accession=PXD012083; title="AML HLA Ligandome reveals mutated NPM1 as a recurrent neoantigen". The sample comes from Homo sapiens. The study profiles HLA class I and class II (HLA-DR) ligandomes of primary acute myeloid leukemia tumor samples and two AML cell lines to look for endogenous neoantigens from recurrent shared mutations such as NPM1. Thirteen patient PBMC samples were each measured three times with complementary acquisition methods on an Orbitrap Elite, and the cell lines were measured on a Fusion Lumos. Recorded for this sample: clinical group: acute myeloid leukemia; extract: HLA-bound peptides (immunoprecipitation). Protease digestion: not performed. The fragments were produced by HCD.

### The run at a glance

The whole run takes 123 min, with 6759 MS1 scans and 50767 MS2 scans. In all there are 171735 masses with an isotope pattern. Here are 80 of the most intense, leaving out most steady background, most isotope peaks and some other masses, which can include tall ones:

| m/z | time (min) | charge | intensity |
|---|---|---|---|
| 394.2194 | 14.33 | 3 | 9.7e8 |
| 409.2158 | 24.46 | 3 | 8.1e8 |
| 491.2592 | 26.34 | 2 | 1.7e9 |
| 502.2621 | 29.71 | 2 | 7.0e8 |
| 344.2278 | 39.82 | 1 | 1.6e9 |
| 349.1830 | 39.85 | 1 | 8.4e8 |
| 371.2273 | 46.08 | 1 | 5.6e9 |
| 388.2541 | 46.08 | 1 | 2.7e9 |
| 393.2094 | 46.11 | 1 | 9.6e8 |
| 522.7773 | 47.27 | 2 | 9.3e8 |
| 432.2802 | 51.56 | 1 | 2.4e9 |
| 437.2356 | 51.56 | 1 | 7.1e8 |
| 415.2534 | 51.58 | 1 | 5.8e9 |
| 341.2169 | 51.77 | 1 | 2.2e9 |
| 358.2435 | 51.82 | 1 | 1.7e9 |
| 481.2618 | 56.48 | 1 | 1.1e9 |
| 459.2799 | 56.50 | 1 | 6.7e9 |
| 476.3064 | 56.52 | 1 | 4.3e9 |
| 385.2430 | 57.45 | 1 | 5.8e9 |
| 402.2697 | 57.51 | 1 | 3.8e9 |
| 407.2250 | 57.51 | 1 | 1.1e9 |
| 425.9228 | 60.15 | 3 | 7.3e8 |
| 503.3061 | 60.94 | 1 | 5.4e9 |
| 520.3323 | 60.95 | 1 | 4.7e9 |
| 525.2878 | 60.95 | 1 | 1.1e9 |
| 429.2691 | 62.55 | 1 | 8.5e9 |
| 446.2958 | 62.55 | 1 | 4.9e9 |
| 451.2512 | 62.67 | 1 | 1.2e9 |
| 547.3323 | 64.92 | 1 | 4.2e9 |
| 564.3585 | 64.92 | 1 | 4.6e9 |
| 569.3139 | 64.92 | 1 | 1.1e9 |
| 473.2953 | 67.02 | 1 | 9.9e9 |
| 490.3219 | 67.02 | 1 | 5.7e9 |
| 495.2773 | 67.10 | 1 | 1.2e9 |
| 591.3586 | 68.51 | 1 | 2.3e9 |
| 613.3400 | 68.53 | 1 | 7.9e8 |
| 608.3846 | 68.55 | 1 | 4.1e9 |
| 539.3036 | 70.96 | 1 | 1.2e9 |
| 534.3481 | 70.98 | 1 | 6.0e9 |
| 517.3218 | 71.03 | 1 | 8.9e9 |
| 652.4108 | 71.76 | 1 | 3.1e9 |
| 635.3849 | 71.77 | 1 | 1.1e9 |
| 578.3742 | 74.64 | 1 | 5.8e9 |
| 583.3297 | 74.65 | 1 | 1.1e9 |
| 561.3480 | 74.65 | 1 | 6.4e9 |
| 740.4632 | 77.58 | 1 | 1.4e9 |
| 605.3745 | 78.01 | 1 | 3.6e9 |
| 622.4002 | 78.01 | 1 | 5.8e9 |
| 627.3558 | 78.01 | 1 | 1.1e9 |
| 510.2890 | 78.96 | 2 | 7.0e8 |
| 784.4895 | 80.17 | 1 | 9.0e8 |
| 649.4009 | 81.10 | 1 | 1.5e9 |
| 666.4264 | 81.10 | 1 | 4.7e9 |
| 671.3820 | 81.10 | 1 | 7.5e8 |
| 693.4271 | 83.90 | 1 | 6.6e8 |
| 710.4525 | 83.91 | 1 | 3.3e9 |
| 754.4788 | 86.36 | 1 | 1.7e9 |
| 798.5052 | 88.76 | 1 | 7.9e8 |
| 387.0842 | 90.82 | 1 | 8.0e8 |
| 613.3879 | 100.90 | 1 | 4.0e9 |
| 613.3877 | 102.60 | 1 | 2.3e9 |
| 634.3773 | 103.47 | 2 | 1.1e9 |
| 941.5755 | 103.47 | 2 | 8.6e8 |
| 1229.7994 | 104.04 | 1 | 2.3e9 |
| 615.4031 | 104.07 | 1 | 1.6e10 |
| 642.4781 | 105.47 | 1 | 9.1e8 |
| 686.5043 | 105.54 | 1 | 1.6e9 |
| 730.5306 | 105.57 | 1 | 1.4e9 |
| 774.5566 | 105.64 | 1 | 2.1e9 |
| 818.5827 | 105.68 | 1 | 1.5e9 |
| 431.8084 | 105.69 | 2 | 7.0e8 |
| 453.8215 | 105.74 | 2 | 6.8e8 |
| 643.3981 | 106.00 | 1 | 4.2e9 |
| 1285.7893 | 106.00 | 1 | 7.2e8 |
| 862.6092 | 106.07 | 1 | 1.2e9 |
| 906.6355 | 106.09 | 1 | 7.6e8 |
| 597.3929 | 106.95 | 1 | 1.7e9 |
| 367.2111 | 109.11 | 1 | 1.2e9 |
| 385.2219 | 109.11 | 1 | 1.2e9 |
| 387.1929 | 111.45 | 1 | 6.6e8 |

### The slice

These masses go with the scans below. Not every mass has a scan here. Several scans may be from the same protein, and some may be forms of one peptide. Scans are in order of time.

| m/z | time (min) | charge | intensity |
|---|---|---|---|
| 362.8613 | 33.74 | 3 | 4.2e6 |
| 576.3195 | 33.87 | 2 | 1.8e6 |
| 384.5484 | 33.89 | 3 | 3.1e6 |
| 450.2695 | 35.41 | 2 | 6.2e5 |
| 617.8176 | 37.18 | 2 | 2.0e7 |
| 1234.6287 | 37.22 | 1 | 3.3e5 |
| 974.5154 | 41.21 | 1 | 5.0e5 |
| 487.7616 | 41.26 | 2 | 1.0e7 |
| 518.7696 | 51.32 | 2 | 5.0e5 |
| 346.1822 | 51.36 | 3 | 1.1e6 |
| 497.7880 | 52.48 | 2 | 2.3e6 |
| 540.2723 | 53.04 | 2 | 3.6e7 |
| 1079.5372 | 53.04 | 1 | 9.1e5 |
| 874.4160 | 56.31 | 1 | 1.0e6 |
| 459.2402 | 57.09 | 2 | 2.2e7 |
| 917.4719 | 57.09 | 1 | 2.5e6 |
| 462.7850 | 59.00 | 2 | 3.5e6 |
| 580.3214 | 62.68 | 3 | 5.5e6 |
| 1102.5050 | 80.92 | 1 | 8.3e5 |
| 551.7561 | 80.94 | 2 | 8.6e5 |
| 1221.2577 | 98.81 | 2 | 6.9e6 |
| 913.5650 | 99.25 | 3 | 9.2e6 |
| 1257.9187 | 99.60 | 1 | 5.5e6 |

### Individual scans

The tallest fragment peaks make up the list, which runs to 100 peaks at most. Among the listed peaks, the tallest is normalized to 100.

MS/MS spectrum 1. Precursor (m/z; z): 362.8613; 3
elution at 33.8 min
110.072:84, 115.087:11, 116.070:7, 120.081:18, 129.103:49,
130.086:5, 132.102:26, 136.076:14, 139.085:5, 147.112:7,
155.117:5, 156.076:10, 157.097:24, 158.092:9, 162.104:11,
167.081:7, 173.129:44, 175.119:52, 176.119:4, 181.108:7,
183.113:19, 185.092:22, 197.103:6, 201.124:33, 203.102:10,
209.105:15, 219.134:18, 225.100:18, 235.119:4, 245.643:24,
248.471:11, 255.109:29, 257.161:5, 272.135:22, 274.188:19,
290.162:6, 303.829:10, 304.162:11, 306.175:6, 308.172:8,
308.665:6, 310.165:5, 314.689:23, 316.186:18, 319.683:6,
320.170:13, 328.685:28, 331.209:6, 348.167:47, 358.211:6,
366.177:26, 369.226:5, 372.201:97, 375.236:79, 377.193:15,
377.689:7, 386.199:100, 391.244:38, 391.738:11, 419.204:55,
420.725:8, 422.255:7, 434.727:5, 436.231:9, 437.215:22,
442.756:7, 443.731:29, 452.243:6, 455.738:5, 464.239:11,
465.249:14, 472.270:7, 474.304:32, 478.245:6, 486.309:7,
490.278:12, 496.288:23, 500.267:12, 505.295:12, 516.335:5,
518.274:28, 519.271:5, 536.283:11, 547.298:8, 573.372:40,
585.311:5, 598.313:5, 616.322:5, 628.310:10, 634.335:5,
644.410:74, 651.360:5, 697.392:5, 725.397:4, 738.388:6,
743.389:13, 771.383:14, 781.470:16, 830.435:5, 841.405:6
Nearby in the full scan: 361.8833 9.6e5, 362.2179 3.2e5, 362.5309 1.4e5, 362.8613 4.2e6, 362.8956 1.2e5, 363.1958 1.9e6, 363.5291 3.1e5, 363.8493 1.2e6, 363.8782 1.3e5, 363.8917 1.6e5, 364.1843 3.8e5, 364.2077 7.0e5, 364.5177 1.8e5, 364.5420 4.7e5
Peaks accounted for:
b6^2	386.199
imm(H)	110.072
b3	419.204
y2-18	201.124
b2-17	255.109
y1	132.102
b2	272.135
y2	219.134
imm(F)	120.081
y3	316.186
b6-18^2	377.193
b6	771.383
b4	547.298
b6-17^2	377.689
b5-18^2	308.665
b8^2	478.245
b7^2	434.727
b5	634.335
b5-18	616.322
Interpretation: DRFKSHPSL - 0.99

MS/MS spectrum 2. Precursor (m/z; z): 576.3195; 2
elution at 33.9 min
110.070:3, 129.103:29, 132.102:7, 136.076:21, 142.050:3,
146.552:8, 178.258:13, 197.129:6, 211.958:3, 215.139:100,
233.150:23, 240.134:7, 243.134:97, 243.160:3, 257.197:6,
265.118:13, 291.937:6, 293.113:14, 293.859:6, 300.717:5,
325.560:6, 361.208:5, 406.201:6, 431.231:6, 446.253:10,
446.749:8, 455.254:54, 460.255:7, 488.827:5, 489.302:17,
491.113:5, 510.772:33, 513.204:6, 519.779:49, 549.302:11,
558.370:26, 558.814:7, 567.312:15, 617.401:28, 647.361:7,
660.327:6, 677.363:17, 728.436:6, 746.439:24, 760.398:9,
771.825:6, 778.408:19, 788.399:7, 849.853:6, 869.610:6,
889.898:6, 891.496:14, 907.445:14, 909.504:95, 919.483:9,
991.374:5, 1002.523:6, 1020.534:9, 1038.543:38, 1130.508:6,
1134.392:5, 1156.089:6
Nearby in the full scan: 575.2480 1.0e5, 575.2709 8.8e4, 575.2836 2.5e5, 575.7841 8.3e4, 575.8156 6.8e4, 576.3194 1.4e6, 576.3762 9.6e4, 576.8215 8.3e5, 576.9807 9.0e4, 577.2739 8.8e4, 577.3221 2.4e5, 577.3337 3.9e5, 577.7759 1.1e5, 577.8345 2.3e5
Peaks accounted for:
a2	215.139
b2	243.134
y7	909.504
y7^2	455.254
y8^2	519.779
y8	1038.543
b8^2	510.772
y5	617.401
y6	746.439
y2	233.150
imm(Y)	136.076
y4	489.302
prec-18^2	567.312
internal-EY	293.113
y7-18	891.496
internal-EY-28	265.118
internal-YEKK	549.302
y7-18^2	446.253
b7	919.483
b8	1020.534
y1	132.102
y6-18	728.436
b3	406.201
b8-18	1002.523
internal-KK	257.197
y3	361.208
Interpretation: IEYEKKQTL - 0.99

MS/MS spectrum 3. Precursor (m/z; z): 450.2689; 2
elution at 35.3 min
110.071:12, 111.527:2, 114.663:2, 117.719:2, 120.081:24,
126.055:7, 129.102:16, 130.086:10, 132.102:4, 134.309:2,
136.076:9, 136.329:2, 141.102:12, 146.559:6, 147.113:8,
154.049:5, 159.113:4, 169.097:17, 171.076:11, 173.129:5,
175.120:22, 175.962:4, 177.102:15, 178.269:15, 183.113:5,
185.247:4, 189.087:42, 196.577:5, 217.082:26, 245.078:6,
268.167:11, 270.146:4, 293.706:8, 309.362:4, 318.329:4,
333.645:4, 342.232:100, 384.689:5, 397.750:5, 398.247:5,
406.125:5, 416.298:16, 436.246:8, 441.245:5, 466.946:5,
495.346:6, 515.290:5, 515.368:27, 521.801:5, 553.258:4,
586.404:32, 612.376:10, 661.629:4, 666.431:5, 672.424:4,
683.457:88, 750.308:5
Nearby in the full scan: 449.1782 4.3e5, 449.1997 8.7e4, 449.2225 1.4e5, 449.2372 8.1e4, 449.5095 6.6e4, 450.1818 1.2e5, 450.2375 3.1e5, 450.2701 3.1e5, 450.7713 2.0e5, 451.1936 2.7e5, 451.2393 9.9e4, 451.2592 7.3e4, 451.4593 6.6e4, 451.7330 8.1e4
Peaks accounted for:
y6^2	342.232
y6	683.457
a2	189.087
y5	586.404
y4	515.368
b2	217.082
y1	175.120
internal-PA	169.097
y3	416.298
internal-PA-28	141.102
internal-PAV	268.167
y5^2	293.706
y6-17	666.431
y7-18^2	397.750
Interpretation: SEPAVIKR - 0.99

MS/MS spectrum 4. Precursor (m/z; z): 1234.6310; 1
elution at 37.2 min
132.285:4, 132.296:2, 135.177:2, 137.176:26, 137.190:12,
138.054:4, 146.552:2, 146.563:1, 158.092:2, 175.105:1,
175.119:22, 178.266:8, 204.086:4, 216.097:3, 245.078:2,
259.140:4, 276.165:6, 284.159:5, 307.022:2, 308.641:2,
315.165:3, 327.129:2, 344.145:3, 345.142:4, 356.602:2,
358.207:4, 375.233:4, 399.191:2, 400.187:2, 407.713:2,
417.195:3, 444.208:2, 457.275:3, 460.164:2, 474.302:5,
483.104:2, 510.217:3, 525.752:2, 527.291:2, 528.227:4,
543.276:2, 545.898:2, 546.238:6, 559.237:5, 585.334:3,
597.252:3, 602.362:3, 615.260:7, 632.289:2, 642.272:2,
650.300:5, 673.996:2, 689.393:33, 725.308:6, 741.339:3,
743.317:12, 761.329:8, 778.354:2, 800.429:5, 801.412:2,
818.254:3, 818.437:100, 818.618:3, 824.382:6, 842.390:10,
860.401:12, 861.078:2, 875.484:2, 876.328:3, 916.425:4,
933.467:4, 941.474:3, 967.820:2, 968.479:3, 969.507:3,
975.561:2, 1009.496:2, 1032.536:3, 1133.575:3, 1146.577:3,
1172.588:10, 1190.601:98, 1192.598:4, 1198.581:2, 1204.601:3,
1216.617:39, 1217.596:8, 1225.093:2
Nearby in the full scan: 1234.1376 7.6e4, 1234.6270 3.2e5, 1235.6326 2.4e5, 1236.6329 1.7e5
Peaks accounted for:
y7	818.437
prec-18	1216.617
y6	689.393
y1	175.119
b7-18	743.317
b8	860.401
b8-18	842.390
b7	761.329
prec-17	1217.596
b6-18	615.260
b5	546.238
y2	276.165
y4	474.302
y7-18	800.429
b5-18	528.227
y8-17	916.425
internal-ESQ	345.142
y8	933.467
y3	375.233
internal-SQ	216.097
y5	602.362
internal-VDE	344.145
internal-SQV	315.165
b4	417.195
y5-17	585.334
y10	1133.575
y9	1032.536
internal-DE	245.078
internal-ESQ-18	327.129
internal-ESQV	444.208
internal-DESQ	460.164
y7-17	801.412
a2	175.105
Interpretation: TTVDESQVVTR - 0.99

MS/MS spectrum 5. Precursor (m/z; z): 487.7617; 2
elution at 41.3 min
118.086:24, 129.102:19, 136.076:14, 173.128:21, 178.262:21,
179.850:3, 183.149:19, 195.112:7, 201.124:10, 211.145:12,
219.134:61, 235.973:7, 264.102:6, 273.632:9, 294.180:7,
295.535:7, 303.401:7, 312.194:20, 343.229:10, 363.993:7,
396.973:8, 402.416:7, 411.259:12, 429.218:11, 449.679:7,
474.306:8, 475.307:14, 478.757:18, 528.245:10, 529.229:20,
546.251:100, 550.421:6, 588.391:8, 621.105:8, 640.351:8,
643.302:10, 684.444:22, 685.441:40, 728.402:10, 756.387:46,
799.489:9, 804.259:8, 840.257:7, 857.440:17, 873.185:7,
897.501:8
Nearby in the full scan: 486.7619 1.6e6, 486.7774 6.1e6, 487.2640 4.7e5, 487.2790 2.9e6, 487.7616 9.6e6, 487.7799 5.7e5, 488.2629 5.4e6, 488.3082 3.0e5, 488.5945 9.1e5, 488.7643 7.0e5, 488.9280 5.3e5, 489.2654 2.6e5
Peaks accounted for:
b5	546.251
y2	219.134
b7	756.387
y1	118.086
b5-17	529.229
internal-PLT	312.194
internal-PL-28	183.149
prec-18^2	478.757
b8	857.440
y4-18	411.259
internal-PL	211.145
b8^2	429.218
b6	643.302
y2-18	201.124
b5-18	528.245
b5^2	273.632
internal-PLT-18	294.180
Interpretation: KSSDQPLTV - 0.95

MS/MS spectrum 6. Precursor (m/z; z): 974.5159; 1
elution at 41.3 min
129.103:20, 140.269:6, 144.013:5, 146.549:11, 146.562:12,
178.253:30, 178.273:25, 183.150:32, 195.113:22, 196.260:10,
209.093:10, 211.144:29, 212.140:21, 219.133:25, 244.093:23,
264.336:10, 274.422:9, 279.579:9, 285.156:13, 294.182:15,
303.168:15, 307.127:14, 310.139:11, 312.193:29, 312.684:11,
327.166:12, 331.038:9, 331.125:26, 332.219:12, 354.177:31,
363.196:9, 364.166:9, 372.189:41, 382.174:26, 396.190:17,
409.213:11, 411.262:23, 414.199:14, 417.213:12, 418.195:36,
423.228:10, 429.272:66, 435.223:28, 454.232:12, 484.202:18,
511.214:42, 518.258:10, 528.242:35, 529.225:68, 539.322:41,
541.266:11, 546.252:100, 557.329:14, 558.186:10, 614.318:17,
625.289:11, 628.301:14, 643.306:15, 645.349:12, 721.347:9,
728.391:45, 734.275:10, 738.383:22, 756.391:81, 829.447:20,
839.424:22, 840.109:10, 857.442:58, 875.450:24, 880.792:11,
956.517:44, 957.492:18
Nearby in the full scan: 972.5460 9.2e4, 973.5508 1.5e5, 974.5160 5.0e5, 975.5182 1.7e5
Same neutral mass as scan 5, in a different charge state and at about the same time. The peaks in common include scan 5's b5, b6, b7, b8 and y2.
Peaks accounted for:
b5	546.252
b7	756.391
b5-17	529.225
y4	429.272
b8	857.442
a7	728.391
y5-18	539.322
b4	418.195
b5-18	528.242
internal-PL-28	183.150
internal-PLT	312.193
internal-PL	211.144
internal-SDQ	331.125
y2	219.133
internal-DQ	244.093
y4-18	411.262
b8-18	839.424
b7-18	738.383
a8	829.447
prec-17	957.492
b3	303.168
internal-PLT-18	294.182
b6	643.306
y5	557.329
internal-DQPL	454.232
y3	332.219
b6-18	625.289
a5	518.258
Interpretation: KSSDQPLTV - 0.99

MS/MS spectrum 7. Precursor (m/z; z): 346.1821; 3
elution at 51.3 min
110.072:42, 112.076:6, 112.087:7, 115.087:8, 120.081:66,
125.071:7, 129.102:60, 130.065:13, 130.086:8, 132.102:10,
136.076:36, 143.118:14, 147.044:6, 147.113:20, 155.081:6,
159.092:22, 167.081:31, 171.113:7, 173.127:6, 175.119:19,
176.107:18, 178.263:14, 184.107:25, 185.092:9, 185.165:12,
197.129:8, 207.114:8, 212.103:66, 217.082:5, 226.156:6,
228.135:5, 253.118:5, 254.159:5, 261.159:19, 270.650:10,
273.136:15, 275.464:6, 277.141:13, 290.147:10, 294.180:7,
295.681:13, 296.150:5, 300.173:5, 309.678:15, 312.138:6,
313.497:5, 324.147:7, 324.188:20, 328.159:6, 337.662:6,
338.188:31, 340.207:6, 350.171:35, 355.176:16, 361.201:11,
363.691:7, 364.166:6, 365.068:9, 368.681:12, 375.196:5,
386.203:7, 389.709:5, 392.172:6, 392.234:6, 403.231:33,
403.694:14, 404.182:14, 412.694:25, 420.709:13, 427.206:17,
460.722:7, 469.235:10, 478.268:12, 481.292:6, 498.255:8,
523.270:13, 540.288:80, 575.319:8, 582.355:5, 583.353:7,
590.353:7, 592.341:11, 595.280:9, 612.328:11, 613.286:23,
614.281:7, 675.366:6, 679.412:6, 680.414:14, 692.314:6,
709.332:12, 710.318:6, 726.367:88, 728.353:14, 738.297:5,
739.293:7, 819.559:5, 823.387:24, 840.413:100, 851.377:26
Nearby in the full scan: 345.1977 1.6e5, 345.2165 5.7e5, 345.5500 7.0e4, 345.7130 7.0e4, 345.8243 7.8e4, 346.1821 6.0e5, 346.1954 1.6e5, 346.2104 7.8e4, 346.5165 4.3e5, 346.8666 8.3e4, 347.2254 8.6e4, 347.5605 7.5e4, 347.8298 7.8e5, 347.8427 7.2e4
Peaks accounted for:
y6	840.413
y5	726.367
y4	540.288
imm(H)	110.072
y3	403.231
y6-17	823.387
imm(W)	159.092
y5-17^2	355.176
y6^2	420.709
y7^2	469.235
y1	132.102
y4^2	270.650
b2	197.129
y5^2	363.691
y3-17	386.203
y7-17^2	460.722
imm(R-17)	112.087
Interpretation: VPNWHRDL - 0.99

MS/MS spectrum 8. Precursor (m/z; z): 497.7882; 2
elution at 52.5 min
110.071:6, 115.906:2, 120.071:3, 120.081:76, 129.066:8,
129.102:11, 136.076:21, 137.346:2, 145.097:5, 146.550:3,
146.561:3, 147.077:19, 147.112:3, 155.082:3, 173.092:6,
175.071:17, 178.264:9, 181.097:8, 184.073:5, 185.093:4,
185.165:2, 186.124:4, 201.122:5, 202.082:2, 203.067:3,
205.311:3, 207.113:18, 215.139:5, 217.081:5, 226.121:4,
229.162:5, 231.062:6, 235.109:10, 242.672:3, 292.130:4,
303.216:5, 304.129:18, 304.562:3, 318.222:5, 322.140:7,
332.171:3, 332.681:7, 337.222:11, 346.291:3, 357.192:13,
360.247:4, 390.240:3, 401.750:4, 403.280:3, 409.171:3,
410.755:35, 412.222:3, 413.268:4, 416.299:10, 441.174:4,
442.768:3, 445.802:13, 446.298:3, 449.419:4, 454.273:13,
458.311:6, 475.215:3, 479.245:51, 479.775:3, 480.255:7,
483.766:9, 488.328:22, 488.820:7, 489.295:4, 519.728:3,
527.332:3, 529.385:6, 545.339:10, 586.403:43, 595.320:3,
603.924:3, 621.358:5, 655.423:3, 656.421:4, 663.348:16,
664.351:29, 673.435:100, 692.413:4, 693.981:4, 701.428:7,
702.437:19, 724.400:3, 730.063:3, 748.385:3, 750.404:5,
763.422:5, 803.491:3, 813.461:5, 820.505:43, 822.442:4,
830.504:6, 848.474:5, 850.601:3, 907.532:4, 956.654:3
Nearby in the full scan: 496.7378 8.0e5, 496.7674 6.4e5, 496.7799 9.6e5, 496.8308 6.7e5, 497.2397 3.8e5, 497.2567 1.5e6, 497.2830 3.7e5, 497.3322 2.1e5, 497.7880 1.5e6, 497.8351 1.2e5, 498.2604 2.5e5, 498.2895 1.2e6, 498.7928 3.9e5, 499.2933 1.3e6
Peaks accounted for:
y6	673.435
imm(F)	120.081
y7	820.505
y5	586.403
y7^2	410.755
a2	147.077
internal-SF-28	207.113
b3-18	304.129
b2	175.071
y8^2	454.273
y1-18	129.102
y6^2	337.222
y3	416.299
internal-SF	235.109
b3	322.140
y4	529.385
y2	303.216
b8	848.474
y8	907.532
y7-18^2	401.750
internal-FSG	292.130
b4	409.171
y6-18	655.423
y1	147.112
Interpretation: SSFSGLLRK - 0.99

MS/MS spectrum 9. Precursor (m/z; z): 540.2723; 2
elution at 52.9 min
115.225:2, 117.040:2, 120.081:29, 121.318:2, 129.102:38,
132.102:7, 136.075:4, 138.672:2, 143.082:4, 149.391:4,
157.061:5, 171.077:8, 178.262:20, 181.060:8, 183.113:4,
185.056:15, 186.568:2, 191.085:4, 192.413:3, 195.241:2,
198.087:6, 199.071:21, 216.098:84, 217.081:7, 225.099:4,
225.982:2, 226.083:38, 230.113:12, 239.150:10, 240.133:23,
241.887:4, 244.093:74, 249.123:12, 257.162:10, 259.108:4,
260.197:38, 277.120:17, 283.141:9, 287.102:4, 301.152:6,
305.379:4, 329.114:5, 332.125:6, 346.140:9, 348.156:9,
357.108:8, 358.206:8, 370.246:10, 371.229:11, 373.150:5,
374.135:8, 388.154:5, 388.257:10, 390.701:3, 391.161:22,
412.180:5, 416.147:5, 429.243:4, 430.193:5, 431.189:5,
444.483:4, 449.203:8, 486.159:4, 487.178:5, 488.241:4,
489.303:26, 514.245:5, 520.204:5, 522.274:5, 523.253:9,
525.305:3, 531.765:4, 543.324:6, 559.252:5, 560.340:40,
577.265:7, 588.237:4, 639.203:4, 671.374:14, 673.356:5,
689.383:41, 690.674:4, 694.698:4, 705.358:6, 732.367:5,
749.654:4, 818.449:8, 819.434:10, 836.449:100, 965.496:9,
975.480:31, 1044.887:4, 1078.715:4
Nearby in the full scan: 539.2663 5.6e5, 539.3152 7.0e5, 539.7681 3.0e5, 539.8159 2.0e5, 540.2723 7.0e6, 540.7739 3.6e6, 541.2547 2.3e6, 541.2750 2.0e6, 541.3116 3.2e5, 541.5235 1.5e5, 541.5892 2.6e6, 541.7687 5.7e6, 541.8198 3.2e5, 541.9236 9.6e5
Peaks accounted for:
y7	836.449
a2	216.098
b2	244.093
y6	689.383
y5	560.340
y2	260.197
b2-18	226.083
imm(F)	120.081
y4	489.303
b3	391.161
internal-EF	277.120
y6-18	671.374
internal-EF-28	249.123
internal-TQ	230.113
y3-17	371.229
y3-18	370.246
y3	388.257
internal-QK	257.162
internal-FEA	348.156
y8	965.496
internal-ATQ-18	283.141
b3-17	374.135
internal-TQK	358.206
internal-FEAT	449.203
y1	132.102
internal-ATQ	301.152
b3-18	373.150
b4	520.204
internal-EATQ	430.193
internal-EF-18	259.108
internal-ATQK	429.243
Interpretation: NEFEATQKL - 0.99

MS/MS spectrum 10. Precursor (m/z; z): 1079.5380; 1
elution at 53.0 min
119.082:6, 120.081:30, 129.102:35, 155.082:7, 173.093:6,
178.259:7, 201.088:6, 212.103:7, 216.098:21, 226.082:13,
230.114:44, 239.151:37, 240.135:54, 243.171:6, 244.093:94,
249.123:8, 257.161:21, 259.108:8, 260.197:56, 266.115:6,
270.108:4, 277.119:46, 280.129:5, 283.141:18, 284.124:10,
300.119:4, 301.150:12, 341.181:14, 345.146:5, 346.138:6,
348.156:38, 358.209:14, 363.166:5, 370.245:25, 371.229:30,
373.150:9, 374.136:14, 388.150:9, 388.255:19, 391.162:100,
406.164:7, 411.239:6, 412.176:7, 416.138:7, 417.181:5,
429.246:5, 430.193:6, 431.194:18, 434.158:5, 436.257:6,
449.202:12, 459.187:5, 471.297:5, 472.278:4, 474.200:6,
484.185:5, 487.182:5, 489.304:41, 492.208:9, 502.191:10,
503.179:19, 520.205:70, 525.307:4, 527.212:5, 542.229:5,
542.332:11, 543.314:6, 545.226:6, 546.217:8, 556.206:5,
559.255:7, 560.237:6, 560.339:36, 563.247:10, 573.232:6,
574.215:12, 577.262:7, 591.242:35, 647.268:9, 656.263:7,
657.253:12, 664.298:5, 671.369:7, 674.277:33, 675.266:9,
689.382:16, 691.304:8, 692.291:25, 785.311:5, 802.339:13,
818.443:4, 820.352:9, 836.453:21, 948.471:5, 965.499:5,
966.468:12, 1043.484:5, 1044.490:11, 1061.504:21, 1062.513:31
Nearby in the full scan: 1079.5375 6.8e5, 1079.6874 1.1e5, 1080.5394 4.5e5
The same neutral mass as scan 9, at another charge and at about the same time. Shared peaks include scan 9's b4, y2, y3, y4, y5, y6, y7 and y8.
Peaks accounted for:
b3	391.162
b2	244.093
b4	520.205
y2	260.197
internal-EF	277.119
internal-TQ	230.114
y4	489.304
internal-FEA	348.156
y5	560.339
b5	591.242
b6-18	674.277
prec-17	1062.513
imm(F)	120.081
b6	692.291
y3-18	370.245
a2	216.098
internal-QK	257.161
y7	836.453
b4-17	503.179
y3	388.255
internal-ATQ-18	283.141
y6	689.382
internal-TQK	358.209
b7-18	802.339
internal-ATQ	301.150
internal-FEAT	449.202
b5-17	574.215
y5-18	542.332
a5	563.247
b4-18	502.191
b7	820.352
a4	492.208
b6-17	675.266
internal-EFE-18	388.150
internal-EF-28	249.123
internal-EF-18	259.108
internal-TQ-18	212.103
internal-EFE	406.164
internal-AT-18	155.082
y6-18	671.369
internal-AT	173.093
internal-EA	201.088
b5-18	573.232
y5-17	543.314
internal-EATQ	430.193
y4-18	471.297
y8-17	948.471
y8	965.499
a3	363.166
a6	664.298
internal-ATQK	429.246
y7-18	818.443
y4-17	472.278
Interpretation: NEFEATQKL - 0.99

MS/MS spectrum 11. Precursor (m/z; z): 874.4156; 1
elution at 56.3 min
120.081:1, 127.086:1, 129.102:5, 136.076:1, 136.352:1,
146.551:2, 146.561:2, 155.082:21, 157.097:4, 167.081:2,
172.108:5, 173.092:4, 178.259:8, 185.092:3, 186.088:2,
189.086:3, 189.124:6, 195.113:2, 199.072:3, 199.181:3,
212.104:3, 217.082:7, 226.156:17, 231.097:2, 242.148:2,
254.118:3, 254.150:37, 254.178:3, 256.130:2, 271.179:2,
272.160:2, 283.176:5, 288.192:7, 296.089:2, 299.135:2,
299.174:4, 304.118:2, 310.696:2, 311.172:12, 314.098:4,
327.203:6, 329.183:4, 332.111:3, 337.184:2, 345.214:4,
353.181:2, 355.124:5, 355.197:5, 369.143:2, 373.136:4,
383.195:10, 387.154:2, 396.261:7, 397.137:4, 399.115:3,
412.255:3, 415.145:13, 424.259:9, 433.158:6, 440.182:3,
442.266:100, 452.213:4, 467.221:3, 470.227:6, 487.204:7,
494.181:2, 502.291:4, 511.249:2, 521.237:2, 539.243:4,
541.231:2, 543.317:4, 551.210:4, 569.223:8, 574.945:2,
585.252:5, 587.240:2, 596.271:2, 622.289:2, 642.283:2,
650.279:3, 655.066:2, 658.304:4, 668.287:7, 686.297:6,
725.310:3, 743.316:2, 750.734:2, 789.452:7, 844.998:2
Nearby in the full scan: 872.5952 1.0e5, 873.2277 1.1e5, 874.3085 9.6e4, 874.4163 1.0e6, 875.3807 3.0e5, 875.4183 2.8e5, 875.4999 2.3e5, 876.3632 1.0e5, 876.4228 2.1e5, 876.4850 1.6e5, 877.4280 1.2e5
Peaks accounted for:
y5	442.266
internal-PGV	254.150
b4-18	415.145
internal-PGVG	311.172
b6-18	569.223
b7-18	668.287
y3	288.192
b2	217.082
y4-18	327.203
b4	433.158
b7	686.297
y2	189.124
internal-TPGV	355.197
y4	345.214
y6	543.317
a7	658.304
a2	189.086
b3	332.111
b8-18	725.310
internal-TPG	256.130
a3	304.118
b8	743.316
b6	587.240
Interpretation: ESDTPGVGL - 0.99

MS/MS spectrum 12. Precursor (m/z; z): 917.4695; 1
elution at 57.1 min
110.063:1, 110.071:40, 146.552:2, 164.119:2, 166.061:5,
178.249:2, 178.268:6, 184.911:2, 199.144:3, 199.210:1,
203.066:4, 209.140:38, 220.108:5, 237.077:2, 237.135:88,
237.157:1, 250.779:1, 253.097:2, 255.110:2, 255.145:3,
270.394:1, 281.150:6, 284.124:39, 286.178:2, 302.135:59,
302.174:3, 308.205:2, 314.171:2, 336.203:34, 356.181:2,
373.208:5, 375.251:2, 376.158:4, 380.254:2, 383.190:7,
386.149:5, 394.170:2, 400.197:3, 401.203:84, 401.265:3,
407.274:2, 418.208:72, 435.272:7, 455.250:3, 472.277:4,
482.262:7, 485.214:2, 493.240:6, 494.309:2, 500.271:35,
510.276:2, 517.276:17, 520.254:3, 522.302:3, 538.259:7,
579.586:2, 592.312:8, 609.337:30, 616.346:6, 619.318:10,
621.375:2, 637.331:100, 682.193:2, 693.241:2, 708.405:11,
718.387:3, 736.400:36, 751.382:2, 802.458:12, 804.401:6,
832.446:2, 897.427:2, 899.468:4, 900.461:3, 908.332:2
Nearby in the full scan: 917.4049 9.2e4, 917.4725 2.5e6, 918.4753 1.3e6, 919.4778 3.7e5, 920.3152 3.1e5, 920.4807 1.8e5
Peaks accounted for:
b6	637.331
internal-VH	237.135
b4	401.203
y3	418.208
b3	302.135
imm(H)	110.071
internal-VH-28	209.140
b7	736.400
b5	500.271
internal-VVH	336.203
a6	609.337
y4	517.276
a7	708.405
b6-18	619.318
b4-18	383.190
b5-18	482.262
internal-VVVH	435.272
y5	616.346
y2	281.150
a4	373.208
prec-18	899.468
a5	472.277
b2	203.066
internal-VV	199.144
y3-18	400.197
b7-18	718.387
internal-SVV	286.178
Interpretation: DSVVVHVY - 0.99

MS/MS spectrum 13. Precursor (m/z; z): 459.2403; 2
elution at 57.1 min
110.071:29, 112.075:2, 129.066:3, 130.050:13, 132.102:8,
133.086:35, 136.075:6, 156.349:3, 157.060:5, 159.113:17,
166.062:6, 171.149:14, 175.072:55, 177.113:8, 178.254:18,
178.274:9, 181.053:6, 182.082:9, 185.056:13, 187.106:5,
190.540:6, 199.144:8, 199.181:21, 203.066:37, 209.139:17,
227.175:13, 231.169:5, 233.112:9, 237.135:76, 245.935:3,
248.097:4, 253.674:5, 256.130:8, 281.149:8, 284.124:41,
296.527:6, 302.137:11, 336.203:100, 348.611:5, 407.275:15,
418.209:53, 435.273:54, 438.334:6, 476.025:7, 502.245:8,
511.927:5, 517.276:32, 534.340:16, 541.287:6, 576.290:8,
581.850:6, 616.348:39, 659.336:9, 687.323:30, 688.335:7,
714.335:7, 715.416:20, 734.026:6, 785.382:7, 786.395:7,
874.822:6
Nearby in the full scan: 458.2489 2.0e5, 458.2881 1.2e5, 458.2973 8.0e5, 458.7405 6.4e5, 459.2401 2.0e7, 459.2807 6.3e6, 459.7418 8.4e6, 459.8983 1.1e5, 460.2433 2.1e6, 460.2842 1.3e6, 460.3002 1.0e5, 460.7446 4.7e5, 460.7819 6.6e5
Same neutral mass as scan 12, at another charge and at about the same time. Shared peaks include scan 12's b2, b3, y2, y3, y4 and y5.
Peaks accounted for:
internal-VVH	336.203
a2	175.072
internal-VVVH	435.273
y3	418.209
b3-18	284.124
y5	616.348
b2	203.066
y4	517.276
imm(H)	110.071
y6	715.416
b2-18	185.056
b3	302.137
y1	182.082
y2	281.149
imm(Y)	136.075
Interpretation: DSVVVHVY - 0.99

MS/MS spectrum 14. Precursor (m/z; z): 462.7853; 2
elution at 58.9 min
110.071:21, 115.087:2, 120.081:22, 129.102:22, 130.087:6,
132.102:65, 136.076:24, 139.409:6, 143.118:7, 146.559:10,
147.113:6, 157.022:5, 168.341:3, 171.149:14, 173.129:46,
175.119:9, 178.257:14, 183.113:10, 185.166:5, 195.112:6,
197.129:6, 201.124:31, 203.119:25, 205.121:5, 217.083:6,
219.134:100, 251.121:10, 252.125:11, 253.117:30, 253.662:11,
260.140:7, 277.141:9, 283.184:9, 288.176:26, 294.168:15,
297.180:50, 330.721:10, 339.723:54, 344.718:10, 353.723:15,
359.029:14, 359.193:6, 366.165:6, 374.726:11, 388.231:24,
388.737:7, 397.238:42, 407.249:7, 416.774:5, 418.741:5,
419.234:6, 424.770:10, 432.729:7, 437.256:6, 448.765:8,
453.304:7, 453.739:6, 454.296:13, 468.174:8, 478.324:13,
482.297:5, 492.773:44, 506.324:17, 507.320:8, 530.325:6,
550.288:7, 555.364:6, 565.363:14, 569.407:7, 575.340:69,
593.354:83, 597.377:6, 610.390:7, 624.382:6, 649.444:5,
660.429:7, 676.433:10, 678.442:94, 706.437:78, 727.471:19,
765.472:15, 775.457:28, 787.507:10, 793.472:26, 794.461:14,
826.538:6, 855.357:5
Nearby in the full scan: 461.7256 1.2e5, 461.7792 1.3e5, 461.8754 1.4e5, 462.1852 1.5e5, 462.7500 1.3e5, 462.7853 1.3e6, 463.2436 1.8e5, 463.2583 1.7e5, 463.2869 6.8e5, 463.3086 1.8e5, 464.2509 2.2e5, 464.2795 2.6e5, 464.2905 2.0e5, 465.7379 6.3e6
Peaks accounted for:
y2	219.134
a6	678.442
b5	593.354
b6	706.437
b5-18	575.340
y1	132.102
b5^2	297.180
b7^2	397.238
y2-18	201.124
b7-18	775.457
b5-18^2	288.176
b7	793.472
b7-18^2	388.231
imm(H)	110.071
b4	506.324
b2	294.168
b6^2	353.723
a7	765.472
a4	478.324
b4^2	253.662
b6-18^2	344.718
y7	787.507
b2-17	277.141
b3	407.249
Interpretation: HRIVSISL - 0.99

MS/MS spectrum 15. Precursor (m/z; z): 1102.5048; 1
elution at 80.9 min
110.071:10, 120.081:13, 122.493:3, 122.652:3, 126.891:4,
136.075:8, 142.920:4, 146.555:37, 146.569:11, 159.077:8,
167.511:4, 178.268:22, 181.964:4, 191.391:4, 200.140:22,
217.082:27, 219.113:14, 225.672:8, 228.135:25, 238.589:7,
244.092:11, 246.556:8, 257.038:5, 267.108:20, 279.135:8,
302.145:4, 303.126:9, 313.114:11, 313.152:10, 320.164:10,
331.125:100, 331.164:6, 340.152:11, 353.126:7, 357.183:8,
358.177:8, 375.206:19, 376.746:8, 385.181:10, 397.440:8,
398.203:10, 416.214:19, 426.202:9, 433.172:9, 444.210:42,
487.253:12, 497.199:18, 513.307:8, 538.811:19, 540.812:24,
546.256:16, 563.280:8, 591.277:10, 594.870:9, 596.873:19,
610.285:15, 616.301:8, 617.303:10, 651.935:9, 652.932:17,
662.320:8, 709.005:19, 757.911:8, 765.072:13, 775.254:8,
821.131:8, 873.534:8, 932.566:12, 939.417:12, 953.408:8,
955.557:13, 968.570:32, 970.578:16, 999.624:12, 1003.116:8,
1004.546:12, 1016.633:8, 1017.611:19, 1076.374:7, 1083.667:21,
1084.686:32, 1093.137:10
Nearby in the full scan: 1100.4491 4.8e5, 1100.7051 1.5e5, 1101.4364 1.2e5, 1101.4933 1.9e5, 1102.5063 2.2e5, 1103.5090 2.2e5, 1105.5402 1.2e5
Peaks accounted for:
b3	331.125
b4	444.210
b2	217.082
internal-NLF	375.206
a4	416.214
imm(F)	120.081
y3	340.152
b5	591.277
a3	303.126
a5	563.280
b6	662.320
imm(Y)	136.075
internal-ATTG	331.164
Interpretation: SENLFATTGY - 0.99

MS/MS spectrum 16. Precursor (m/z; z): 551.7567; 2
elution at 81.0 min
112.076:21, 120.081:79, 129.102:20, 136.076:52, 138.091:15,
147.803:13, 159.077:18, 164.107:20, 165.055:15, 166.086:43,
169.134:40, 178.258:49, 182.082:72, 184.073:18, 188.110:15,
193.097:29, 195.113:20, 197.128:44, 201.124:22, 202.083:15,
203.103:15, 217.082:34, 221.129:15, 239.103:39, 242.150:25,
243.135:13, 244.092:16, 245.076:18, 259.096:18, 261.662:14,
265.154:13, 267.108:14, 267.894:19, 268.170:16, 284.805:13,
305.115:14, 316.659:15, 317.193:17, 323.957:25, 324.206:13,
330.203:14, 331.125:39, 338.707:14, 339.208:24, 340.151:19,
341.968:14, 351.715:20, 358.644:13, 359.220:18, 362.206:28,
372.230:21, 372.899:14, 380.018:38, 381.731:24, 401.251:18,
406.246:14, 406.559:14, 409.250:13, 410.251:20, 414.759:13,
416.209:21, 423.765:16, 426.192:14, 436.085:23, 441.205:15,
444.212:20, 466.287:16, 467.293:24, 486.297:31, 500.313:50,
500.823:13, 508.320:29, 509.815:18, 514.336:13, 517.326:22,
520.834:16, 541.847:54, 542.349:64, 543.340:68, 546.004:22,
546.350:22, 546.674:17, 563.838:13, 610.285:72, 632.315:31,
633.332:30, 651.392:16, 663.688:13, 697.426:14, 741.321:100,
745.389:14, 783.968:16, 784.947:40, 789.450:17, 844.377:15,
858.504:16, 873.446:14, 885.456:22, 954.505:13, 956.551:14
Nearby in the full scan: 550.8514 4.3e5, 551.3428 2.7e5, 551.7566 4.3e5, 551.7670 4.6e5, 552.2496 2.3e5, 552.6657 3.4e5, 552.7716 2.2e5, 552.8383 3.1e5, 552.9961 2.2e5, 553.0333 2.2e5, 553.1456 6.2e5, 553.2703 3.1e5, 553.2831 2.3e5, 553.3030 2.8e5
The same neutral mass as scan 15, in a different charge state and at about the same time. The peaks in common include scan 15's b2, b3, b4 and y3.
Peaks accounted for:
imm(F)	120.081
y1	182.082
imm(Y)	136.076
y2	239.103
b3	331.125
b2	217.082
b4	444.212
y3	340.151
y4	441.205
Interpretation: SENLFATTGY - 0.99

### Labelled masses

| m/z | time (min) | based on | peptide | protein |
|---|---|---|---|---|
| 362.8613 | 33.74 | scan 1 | DRFKSHPSL | PKP4 |
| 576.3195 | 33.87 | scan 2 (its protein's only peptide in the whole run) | IEYEKKQTL | BTBD1 (rests on one peptide) |
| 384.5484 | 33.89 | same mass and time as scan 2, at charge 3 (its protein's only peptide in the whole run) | IEYEKKQTL | BTBD1 (rests on one peptide) |
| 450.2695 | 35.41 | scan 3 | SEPAVIKR | HBS1L |
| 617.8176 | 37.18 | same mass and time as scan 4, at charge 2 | TTVDESQVVTR | USP19 |
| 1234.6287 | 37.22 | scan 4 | TTVDESQVVTR | USP19 |
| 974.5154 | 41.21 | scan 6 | KSSDQPLTV | TPX2 |
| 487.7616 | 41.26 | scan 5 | KSSDQPLTV | TPX2 |
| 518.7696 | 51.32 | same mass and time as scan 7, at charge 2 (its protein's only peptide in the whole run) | VPNWHRDL | RAN (rests on one peptide) |
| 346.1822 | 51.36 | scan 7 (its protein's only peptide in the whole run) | VPNWHRDL | RAN (rests on one peptide) |
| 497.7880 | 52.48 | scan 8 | SSFSGLLRK | IER5 |
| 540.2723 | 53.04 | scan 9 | NEFEATQKL | NFIL3 |
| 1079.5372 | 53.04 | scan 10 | NEFEATQKL | NFIL3 |
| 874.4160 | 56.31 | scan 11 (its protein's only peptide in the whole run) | ESDTPGVGL | PLEKHG4 (rests on one peptide) |
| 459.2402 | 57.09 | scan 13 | DSVVVHVY | USP19 |
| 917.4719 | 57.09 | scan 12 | DSVVVHVY | USP19 |
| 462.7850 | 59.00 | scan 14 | HRIVSISL | IER5 |
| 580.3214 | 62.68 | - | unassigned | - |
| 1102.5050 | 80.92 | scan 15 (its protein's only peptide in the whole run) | SENLFATTGY | NUP37 (rests on one peptide) |
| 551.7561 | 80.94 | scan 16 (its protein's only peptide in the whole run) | SENLFATTGY | NUP37 (rests on one peptide) |
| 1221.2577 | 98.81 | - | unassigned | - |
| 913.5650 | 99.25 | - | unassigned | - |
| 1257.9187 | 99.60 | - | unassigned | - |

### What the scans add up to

- Scans 4, 12 and 13: 2 peptides of Ubiquitin carboxyl-terminal hydrolase 19 (USP19, O94966). These scans cover residues 295-302 and 1194-1204 of its 1318 residues.
- Scans 8 and 14: 2 peptides of Immediate early response gene 5 protein (IER5, Q5VY09). These scans cover residues 8-15 and 275-283 of its 327 residues.